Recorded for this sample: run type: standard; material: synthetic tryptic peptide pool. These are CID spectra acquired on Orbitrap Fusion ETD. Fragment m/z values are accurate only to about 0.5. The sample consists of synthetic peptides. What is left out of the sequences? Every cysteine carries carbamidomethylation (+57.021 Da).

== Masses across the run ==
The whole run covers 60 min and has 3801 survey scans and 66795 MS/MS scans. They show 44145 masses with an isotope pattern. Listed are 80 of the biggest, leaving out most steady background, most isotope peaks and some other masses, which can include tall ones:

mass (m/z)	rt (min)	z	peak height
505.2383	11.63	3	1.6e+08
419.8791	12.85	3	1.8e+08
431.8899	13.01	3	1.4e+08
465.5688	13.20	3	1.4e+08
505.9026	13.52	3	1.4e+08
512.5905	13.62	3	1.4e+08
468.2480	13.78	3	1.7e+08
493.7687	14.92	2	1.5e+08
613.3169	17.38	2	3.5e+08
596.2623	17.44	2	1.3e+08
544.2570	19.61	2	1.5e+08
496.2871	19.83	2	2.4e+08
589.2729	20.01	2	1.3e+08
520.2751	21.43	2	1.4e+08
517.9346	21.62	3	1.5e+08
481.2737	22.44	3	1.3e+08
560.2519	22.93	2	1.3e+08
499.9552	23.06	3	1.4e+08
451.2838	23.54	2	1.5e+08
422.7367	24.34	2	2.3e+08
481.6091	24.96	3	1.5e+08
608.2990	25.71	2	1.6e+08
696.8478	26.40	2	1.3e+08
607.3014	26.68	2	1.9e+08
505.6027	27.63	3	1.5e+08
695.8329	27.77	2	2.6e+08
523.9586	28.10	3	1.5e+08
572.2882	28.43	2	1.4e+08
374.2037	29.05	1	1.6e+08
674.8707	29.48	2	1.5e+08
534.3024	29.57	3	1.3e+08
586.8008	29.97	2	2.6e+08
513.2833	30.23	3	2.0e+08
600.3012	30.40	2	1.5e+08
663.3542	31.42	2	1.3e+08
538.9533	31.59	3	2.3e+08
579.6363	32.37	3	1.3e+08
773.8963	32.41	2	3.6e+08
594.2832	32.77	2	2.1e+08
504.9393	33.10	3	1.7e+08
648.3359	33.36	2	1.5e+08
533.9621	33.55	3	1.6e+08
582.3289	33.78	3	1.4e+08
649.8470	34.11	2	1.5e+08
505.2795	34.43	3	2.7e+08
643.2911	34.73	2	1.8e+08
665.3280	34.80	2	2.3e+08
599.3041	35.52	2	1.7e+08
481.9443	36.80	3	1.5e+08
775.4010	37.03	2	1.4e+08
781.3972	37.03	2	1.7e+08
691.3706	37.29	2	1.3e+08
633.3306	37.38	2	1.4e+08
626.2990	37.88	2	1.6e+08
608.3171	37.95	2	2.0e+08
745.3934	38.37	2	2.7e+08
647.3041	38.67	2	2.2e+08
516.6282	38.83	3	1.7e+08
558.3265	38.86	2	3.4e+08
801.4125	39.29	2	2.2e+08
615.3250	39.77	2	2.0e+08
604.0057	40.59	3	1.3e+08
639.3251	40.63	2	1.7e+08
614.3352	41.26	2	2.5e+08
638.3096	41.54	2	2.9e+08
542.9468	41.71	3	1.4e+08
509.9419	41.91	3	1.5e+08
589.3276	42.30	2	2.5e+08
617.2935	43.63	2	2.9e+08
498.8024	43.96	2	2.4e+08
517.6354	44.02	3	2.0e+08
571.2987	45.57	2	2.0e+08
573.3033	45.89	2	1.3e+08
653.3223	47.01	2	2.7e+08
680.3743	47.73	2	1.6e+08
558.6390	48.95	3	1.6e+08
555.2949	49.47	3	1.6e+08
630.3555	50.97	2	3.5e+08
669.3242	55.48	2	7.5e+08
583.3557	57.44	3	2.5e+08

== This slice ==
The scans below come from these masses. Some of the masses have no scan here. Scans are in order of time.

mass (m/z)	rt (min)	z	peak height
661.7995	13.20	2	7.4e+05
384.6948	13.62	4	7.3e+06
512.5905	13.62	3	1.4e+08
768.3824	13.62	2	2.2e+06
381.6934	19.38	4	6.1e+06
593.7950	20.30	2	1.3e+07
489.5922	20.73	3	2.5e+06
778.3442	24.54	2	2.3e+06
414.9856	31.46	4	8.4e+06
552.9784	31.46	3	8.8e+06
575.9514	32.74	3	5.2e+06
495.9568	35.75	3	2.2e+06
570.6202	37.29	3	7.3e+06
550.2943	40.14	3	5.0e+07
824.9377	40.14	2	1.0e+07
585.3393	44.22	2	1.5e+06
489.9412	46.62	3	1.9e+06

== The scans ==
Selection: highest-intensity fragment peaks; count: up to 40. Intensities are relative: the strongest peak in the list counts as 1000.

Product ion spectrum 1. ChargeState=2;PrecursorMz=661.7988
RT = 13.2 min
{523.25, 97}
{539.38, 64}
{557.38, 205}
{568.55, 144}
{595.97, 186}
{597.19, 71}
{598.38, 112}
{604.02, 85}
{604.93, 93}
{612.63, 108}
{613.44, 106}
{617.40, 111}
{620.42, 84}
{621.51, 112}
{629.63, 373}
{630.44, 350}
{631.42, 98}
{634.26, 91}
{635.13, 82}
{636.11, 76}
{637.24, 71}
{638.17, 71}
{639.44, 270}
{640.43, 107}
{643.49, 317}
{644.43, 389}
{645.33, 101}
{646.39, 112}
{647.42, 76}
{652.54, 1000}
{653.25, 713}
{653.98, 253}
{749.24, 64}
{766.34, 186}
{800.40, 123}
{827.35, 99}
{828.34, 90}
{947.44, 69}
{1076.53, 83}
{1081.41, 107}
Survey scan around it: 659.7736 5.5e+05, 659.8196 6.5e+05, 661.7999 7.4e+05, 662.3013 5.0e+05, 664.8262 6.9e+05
Best match: LKSEVNEM[Oxidation]ENN
Estimated confidence: 0.99
Assignments:
523.25	y4
766.34	y6
1081.41	y9
557.38	b5
800.40	b7
947.44	b8
1076.53	b9
595.97	b10^2
634.26	y5-H2O
749.24	y6-NH3
539.38	b5-H2O
652.54	prec-H2O^2

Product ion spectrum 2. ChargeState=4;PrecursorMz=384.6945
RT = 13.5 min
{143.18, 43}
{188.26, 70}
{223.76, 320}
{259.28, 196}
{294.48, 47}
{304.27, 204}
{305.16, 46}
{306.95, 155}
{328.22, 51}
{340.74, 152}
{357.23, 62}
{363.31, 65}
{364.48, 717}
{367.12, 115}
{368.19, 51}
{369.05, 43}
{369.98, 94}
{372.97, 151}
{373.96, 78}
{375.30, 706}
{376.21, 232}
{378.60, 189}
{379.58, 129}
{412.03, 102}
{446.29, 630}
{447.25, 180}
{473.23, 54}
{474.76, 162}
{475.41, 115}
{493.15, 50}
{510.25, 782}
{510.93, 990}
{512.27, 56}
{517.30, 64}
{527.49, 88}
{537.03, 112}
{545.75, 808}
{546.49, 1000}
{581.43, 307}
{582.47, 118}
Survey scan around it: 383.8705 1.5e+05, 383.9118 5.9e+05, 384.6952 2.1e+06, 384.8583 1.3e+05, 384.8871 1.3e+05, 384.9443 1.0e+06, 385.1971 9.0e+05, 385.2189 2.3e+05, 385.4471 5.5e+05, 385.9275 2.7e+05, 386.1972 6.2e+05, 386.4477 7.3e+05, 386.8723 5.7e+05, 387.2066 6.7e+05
Best match: HEVERAPEAAAAER
Estimated confidence: 0.90
Assignments:
304.27	y2
375.30	y3
188.26	y3^2
446.29	y4
223.76	y4^2
517.30	y5
259.28	y5^2
474.76	b8^2
510.25	b9^2
340.74	b9^3
545.75	b10^2
364.48	b10^3
581.43	b11^2
357.23	y3-H2O
537.03	b10-H2O^2
376.21	y3+i
447.25	y4+i

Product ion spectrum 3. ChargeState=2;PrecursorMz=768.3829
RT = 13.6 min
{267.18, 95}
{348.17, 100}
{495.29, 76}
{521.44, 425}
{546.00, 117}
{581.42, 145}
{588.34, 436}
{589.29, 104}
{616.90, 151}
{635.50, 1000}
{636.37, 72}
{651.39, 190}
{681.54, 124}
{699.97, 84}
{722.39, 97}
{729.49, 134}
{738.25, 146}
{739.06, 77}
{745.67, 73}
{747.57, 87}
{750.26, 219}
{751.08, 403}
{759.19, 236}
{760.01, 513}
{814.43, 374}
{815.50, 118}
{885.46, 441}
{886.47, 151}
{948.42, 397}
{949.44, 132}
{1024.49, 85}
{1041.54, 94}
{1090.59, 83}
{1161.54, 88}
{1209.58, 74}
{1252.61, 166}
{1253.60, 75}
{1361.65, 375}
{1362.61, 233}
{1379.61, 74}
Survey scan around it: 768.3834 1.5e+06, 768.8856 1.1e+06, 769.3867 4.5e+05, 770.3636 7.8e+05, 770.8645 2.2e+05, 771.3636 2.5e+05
Best match: HEVERAPEAAAAER
Estimated confidence: 0.99
Assignments:
588.34	y6
814.43	y8
885.46	y9
1041.54	y10
521.44	y10^2
635.50	y12^2
699.97	y13^2
267.18	b2
495.29	b4
651.39	b5
722.39	b6
948.42	b8
1090.59	b10
546.00	b10^2
1161.54	b11
581.42	b11^2
616.90	b12^2
1361.65	b13
681.54	b13^2
1024.49	y10-NH3
1252.61	y12-NH3
348.17	b3-H2O
759.19	prec-H2O^2
589.29	y6+i
815.50	y8+i
886.47	y9+i
949.44	b8+i
1253.60	y12-NH3+i
1362.61	b13+i

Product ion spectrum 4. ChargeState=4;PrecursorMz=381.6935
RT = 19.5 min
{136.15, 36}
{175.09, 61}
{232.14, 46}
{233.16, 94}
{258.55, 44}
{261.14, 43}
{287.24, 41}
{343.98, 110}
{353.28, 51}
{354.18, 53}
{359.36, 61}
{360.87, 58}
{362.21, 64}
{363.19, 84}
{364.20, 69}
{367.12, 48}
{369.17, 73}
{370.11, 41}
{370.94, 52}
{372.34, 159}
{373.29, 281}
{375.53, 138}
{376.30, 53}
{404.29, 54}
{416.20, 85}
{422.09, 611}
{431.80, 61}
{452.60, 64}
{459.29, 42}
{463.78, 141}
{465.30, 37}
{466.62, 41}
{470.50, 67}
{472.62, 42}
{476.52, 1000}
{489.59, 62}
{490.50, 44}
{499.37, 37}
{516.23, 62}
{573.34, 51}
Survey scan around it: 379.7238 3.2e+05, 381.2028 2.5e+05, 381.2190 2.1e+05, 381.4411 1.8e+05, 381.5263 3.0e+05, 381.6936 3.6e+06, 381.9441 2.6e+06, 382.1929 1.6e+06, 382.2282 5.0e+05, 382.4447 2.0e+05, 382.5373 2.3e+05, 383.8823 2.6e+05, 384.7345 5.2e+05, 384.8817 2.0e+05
Best match: unknown

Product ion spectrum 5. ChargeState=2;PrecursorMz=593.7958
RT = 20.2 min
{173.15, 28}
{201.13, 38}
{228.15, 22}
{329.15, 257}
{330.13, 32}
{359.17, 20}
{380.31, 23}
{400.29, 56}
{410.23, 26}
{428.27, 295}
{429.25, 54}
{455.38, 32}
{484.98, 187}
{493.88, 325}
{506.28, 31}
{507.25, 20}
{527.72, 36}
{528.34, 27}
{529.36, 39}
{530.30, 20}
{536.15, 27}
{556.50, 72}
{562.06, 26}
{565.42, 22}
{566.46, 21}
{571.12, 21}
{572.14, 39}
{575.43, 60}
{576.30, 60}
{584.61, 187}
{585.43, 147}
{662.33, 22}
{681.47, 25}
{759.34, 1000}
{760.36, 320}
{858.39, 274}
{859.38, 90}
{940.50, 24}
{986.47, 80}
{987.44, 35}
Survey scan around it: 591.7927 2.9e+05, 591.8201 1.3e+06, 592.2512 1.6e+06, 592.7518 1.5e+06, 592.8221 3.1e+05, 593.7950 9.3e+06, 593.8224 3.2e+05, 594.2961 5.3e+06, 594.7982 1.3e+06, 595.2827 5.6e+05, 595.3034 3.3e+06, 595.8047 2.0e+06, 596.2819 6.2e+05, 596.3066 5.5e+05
Best match: SLQVPRSGDGGGG
Estimated confidence: 0.99
Assignments:
506.28	y7
662.33	y8
759.34	y9
380.31	y9^2
858.39	y10
986.47	y11
493.88	y11^2
201.13	b2
329.15	b3
428.27	b4
681.47	b6
940.50	b9
484.98	y11-H2O^2
410.23	b4-H2O
173.15	a2
400.29	a4
584.61	prec-H2O^2
429.25	b4+i
760.36	y9+i
859.38	y10+i
987.44	y11+i

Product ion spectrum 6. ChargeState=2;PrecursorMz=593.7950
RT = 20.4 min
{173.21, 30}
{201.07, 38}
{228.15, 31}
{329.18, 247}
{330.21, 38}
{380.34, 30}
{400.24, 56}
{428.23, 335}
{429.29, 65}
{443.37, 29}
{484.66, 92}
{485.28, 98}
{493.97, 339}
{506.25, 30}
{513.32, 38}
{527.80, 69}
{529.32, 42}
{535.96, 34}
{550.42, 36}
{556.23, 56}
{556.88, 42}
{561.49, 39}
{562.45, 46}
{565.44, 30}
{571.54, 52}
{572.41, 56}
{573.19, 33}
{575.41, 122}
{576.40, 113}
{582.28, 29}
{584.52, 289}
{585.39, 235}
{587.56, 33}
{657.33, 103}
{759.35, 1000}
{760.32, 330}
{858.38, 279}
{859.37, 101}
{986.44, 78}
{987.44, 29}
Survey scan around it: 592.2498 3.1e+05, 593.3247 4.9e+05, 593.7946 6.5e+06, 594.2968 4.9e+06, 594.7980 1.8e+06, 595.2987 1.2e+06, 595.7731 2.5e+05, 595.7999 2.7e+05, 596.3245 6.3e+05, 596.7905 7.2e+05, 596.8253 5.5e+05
Same precursor as scan 5 and at about the same time. Recurring here: that scan's b3, b4, y7, y9, y9^2, y10, y11 and y11^2.
Best match: SLQVPRSGDGGGG
Estimated confidence: 0.99
Assignments:
506.25	y7
759.35	y9
380.34	y9^2
858.38	y10
986.44	y11
493.97	y11^2
550.42	y12^2
201.07	b2
329.18	b3
428.23	b4
484.66	y11-H2O^2
173.21	a2
400.24	a4
584.52	prec-H2O^2
429.29	b4+i
760.32	y9+i
859.37	y10+i
987.44	y11+i

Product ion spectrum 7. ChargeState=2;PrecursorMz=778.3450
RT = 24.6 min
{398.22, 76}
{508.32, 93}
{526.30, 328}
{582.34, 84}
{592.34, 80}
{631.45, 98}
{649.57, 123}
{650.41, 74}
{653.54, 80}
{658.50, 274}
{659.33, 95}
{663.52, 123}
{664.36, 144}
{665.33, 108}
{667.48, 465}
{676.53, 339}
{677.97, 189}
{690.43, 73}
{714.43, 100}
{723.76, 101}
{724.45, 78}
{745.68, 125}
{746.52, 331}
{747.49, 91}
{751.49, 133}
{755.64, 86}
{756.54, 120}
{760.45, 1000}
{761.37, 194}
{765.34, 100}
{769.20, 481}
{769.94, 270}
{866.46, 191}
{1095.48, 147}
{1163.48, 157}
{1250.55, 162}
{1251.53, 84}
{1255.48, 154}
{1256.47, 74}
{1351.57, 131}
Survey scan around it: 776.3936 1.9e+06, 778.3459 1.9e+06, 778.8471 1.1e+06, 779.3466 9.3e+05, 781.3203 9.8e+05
Best match: SNVCTQTTDRSTW
Estimated confidence: 0.99
Assignments:
664.36	y5
765.34	y6
866.46	y7
1095.48	y9
1255.48	y10
677.97	y11^2
690.43	b6
1163.48	b10
582.34	b10^2
1250.55	b11
1351.57	b12
676.53	b12^2
769.20	prec-H2O^2
1251.53	b11+i
1256.47	y10+i

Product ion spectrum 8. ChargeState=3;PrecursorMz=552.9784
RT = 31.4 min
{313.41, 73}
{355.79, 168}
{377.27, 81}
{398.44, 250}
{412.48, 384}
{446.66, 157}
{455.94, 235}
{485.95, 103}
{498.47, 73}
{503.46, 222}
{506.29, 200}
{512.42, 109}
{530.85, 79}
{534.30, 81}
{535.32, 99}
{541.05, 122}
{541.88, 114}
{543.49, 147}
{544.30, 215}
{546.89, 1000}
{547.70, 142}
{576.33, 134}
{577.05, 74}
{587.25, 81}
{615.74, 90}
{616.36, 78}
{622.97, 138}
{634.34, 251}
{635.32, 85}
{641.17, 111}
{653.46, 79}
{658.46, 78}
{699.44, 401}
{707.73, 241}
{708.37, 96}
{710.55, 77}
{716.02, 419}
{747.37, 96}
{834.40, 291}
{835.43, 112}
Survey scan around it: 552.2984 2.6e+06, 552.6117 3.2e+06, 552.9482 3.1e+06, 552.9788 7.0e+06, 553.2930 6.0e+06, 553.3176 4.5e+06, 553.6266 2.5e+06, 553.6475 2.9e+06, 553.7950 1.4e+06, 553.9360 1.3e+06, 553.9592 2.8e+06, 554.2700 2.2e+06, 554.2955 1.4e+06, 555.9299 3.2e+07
Best match: FLRVHGISLQETTR
Estimated confidence: 0.99
Assignments:
377.27	y3
506.29	y4
634.34	y5
747.37	y6
834.40	y7
653.46	b5
710.55	b6
355.79	b6^2
412.48	b7^2
455.94	b8^2
512.42	b9^2
576.33	b10^2
641.17	b11^2
616.36	y5-H2O
546.89	prec-H2O^3
635.32	y5+i
835.43	y7+i

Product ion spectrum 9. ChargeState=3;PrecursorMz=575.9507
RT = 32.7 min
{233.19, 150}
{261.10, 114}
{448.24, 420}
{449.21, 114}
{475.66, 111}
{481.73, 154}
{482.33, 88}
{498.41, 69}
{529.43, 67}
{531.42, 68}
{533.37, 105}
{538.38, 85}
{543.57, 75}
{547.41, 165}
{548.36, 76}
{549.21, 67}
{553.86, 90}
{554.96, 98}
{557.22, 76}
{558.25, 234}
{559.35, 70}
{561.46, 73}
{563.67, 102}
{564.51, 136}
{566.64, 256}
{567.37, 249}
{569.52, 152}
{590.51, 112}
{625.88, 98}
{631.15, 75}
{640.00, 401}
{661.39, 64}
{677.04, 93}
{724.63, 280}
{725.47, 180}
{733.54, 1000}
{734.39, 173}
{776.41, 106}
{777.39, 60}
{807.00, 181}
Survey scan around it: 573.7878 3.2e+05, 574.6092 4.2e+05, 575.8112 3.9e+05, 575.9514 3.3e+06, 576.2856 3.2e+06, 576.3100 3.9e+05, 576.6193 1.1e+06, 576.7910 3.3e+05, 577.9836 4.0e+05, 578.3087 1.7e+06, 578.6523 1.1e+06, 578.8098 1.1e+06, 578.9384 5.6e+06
Best match: LFIRSM[Oxidation]GEDNVSWR
Estimated confidence: 0.99
Assignments:
448.24	y3
547.41	y4
661.39	y5
776.41	y6
481.73	y8^2
677.04	y11^2
733.54	y12^2
807.00	y13^2
538.38	y13^3
261.10	b2
475.66	b8^2
533.37	b9^2
590.51	b10^2
640.00	b11^2
529.43	y4-H2O
233.19	a2
449.21	y3+i
548.36	y4+i
777.39	y6+i

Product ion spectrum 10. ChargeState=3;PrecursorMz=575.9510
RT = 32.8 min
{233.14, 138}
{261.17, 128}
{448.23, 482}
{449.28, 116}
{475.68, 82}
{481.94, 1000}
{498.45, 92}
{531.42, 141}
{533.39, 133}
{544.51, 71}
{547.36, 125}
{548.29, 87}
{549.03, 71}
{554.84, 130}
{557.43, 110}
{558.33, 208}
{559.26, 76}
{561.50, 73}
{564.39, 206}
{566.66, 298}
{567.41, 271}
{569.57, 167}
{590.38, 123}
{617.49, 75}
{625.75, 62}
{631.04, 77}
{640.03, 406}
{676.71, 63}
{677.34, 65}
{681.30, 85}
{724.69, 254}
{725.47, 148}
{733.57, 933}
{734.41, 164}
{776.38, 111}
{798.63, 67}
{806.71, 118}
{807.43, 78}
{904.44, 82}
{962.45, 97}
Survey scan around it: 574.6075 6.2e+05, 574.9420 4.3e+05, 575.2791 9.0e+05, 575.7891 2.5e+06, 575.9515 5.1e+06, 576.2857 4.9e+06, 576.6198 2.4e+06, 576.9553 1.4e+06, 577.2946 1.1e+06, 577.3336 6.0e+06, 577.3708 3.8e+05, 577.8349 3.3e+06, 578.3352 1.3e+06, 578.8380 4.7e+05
The same precursor as scan 9 and at about the same time. Shared peaks include scan 9's b11^2, y3, y4, y6, y8^2, y11^2, y12^2 and y13^2.
Best match: LFIRSM[Oxidation]GEDNVSWR
Estimated confidence: 0.99
Assignments:
448.23	y3
547.36	y4
776.38	y6
962.45	y8
481.94	y8^2
676.71	y11^2
733.57	y12^2
806.71	y13^2
261.17	b2
617.49	b5
475.68	b8^2
533.39	b9^2
640.03	b11^2
631.04	b11-H2O^2
233.14	a2
449.28	y3+i

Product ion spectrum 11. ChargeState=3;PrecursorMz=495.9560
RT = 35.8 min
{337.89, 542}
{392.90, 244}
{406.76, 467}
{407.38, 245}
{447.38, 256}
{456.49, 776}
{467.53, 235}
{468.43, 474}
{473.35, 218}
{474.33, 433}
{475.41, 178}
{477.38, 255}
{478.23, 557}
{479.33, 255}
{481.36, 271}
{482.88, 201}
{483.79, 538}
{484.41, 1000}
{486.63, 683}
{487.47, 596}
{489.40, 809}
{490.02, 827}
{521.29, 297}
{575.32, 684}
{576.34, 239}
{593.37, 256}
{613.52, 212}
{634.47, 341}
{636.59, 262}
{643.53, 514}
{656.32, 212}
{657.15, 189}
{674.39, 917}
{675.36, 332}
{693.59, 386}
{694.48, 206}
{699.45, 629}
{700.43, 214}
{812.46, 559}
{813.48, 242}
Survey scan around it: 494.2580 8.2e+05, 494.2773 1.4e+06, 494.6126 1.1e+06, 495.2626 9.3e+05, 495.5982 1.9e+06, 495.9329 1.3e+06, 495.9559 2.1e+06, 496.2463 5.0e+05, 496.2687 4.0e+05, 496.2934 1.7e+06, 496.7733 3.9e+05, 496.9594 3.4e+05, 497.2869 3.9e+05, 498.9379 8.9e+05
Best match: SIAKADLIVTTPEK
Estimated confidence: 0.90
Assignments:
474.33	y4
575.32	y5
674.39	y6
337.89	y6^2
643.53	y12^2
699.45	b7
812.46	b8
406.76	b8^2
456.49	b9^2
447.38	b9-H2O^2
490.02	prec-H2O^3
475.41	y4+i
576.34	y5+i
675.36	y6+i
700.43	b7+i
813.48	b8+i

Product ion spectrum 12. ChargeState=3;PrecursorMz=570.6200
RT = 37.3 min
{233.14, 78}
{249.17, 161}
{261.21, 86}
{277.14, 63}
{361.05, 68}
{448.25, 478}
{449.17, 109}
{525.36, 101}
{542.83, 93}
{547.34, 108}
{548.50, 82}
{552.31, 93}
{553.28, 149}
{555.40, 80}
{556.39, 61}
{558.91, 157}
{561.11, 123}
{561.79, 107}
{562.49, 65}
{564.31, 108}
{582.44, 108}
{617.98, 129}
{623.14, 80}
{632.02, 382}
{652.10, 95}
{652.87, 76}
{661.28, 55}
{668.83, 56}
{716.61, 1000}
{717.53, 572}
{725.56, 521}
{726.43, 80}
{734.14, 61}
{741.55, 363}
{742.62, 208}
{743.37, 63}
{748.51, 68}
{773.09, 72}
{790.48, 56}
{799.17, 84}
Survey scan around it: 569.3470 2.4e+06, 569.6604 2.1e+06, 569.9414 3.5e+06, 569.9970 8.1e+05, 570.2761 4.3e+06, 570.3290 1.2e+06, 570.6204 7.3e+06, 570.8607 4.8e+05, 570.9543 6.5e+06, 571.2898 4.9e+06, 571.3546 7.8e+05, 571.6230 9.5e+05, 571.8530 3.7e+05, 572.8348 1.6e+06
Relative to scan 9, the neutral mass is about 15.99 Da lighter. The peaks in common include scan 9's b2, y3 and y5. Shifted by that mass, divided by the ion's charge: scan 9's b9^2 to 525.36, b11^2 to 632.02, y11^2 to 668.83, y12^2 to 725.56, y13^2 to 799.17.
Best match: LFIRSMGEDNVSWR
Estimated confidence: 0.99
Assignments:
361.05	y2
448.25	y3
661.28	y5
668.83	y11^2
725.56	y12^2
799.17	y13^2
261.21	b2
748.51	b6
525.36	b9^2
632.02	b11^2
716.61	y12-H2O^2
233.14	a2
547.34	y4 or y9^2
449.17	y3+i

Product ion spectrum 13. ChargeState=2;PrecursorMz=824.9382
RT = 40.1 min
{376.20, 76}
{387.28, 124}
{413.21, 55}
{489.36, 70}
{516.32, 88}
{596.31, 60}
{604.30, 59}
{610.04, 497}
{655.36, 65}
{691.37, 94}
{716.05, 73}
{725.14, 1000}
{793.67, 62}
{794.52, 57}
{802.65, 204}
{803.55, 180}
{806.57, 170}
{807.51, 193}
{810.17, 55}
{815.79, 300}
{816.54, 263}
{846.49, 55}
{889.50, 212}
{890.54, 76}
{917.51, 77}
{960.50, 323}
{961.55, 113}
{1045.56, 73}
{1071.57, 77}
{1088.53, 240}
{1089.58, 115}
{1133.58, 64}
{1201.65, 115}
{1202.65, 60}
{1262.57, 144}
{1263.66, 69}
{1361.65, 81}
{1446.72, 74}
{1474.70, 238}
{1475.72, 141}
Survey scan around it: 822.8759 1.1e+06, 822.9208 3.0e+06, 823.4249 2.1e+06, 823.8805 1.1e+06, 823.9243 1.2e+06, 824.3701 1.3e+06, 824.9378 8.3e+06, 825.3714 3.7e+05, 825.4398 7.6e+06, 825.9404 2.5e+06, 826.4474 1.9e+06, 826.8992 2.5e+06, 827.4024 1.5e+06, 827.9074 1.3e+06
Best match: AETELQASFREVLR
Estimated confidence: 0.99
Assignments:
387.28	y3
516.32	y4
489.36	y8^2
610.04	y10^2
725.14	y12^2
1133.58	b10
1262.57	b11
1361.65	b12
1474.70	b13
889.50	y7-NH3
1088.53	y9-NH3
1201.65	y10-NH3
716.05	y12-H2O^2
413.21	b4-H2O
1446.72	a13
960.50	y8-NH3 or b9-NH3
815.79	prec-H2O^2
890.54	y7-NH3+i
1089.58	y9-NH3+i
1202.65	y10-NH3+i
1263.66	b11+i
1475.72	b13+i

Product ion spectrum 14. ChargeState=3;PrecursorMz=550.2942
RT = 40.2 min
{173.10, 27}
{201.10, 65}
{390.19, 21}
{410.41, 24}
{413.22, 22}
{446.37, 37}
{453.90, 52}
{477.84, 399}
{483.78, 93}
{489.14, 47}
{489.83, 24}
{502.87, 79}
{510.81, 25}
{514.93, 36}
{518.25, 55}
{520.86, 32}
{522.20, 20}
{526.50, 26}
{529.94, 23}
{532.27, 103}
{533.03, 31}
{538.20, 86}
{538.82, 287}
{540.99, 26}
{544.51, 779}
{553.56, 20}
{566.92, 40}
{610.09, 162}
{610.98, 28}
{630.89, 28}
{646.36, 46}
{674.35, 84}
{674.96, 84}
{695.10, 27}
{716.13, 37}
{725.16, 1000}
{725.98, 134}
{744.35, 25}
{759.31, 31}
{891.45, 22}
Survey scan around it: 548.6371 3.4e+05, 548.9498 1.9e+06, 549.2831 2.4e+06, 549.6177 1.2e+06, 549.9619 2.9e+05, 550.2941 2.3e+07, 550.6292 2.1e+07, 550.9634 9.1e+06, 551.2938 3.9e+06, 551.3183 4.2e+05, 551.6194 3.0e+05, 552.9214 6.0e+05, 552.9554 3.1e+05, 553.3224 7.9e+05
Best match: AETELQASFREVLR
Estimated confidence: 0.99
Assignments:
410.41	y6^2
453.90	y7^2
553.56	y9^2
610.09	y10^2
674.35	y11^2
725.16	y12^2
483.78	y12^3
201.10	b2
477.84	y12-H2O^3
413.22	b4-H2O
173.10	a2

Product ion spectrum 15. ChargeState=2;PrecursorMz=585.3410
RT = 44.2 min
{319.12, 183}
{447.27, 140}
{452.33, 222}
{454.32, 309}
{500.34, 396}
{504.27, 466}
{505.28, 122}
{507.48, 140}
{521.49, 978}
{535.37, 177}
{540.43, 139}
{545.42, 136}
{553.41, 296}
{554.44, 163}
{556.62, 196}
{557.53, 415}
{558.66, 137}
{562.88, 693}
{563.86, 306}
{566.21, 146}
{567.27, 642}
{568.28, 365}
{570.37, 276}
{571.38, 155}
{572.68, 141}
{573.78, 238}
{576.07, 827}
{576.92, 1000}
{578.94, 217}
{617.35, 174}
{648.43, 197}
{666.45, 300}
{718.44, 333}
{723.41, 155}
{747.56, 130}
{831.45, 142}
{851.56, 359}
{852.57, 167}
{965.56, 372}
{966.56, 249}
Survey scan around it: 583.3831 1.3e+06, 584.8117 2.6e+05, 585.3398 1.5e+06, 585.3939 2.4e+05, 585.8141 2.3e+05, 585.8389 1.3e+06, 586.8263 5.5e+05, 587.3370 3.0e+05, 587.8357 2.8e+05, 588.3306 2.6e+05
Best match: GAPIITLGKNW
Estimated confidence: 0.99
Assignments:
319.12	y2
447.27	y3
504.27	y4
617.35	y5
718.44	y6
831.45	y7
521.49	y9^2
452.33	b5
553.41	b6
666.45	b7
723.41	b8
851.56	b9
965.56	b10
535.37	b6-H2O
648.43	b7-H2O
576.07	prec-H2O^2
505.28	y4+i
852.57	b9+i
966.56	b10+i

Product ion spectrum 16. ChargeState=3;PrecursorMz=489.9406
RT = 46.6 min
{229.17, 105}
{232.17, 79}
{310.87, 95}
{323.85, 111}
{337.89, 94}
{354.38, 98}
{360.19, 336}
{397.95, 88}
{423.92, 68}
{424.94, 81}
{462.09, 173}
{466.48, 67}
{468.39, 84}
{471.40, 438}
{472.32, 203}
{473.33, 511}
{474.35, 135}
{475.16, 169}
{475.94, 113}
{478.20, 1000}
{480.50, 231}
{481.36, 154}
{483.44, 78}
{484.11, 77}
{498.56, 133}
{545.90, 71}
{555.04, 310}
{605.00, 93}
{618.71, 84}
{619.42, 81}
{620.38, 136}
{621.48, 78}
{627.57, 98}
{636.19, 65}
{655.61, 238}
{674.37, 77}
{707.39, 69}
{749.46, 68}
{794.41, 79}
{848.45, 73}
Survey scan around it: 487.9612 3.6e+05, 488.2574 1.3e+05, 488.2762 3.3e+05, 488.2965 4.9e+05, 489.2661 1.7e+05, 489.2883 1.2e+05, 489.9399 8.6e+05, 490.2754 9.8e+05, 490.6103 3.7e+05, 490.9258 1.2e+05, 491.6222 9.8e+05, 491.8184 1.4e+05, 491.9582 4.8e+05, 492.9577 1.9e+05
Best match: SAVRFLSSFLQGR
Estimated confidence: 0.99
Assignments:
232.17	y2
360.19	y3
473.33	y4
620.38	y5
310.87	y5^2
707.39	y6
354.38	y6^2
794.41	y7
397.95	y7^2
655.61	y11^2
674.37	b6
337.89	b6^2
848.45	b8
424.94	b8^2
498.56	b9^2
555.04	b10^2
618.71	b11^2
545.90	b10-H2O^2
484.11	prec-H2O^3
474.35	y4+i

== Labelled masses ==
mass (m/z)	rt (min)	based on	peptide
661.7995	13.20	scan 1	LKSEVNEM[Oxidation]ENN
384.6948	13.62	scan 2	HEVERAPEAAAAER
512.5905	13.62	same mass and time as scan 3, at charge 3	HEVERAPEAAAAER
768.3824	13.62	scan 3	HEVERAPEAAAAER
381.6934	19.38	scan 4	unassigned
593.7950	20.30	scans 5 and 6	SLQVPRSGDGGGG
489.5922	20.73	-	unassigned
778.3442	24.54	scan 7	SNVCTQTTDRSTW
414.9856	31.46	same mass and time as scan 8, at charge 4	FLRVHGISLQETTR
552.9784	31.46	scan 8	FLRVHGISLQETTR
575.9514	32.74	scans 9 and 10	LFIRSM[Oxidation]GEDNVSWR
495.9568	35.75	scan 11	SIAKADLIVTTPEK
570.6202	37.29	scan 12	LFIRSMGEDNVSWR
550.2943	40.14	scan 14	AETELQASFREVLR
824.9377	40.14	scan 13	AETELQASFREVLR
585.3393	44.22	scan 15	GAPIITLGKNW
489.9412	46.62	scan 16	SAVRFLSSFLQGR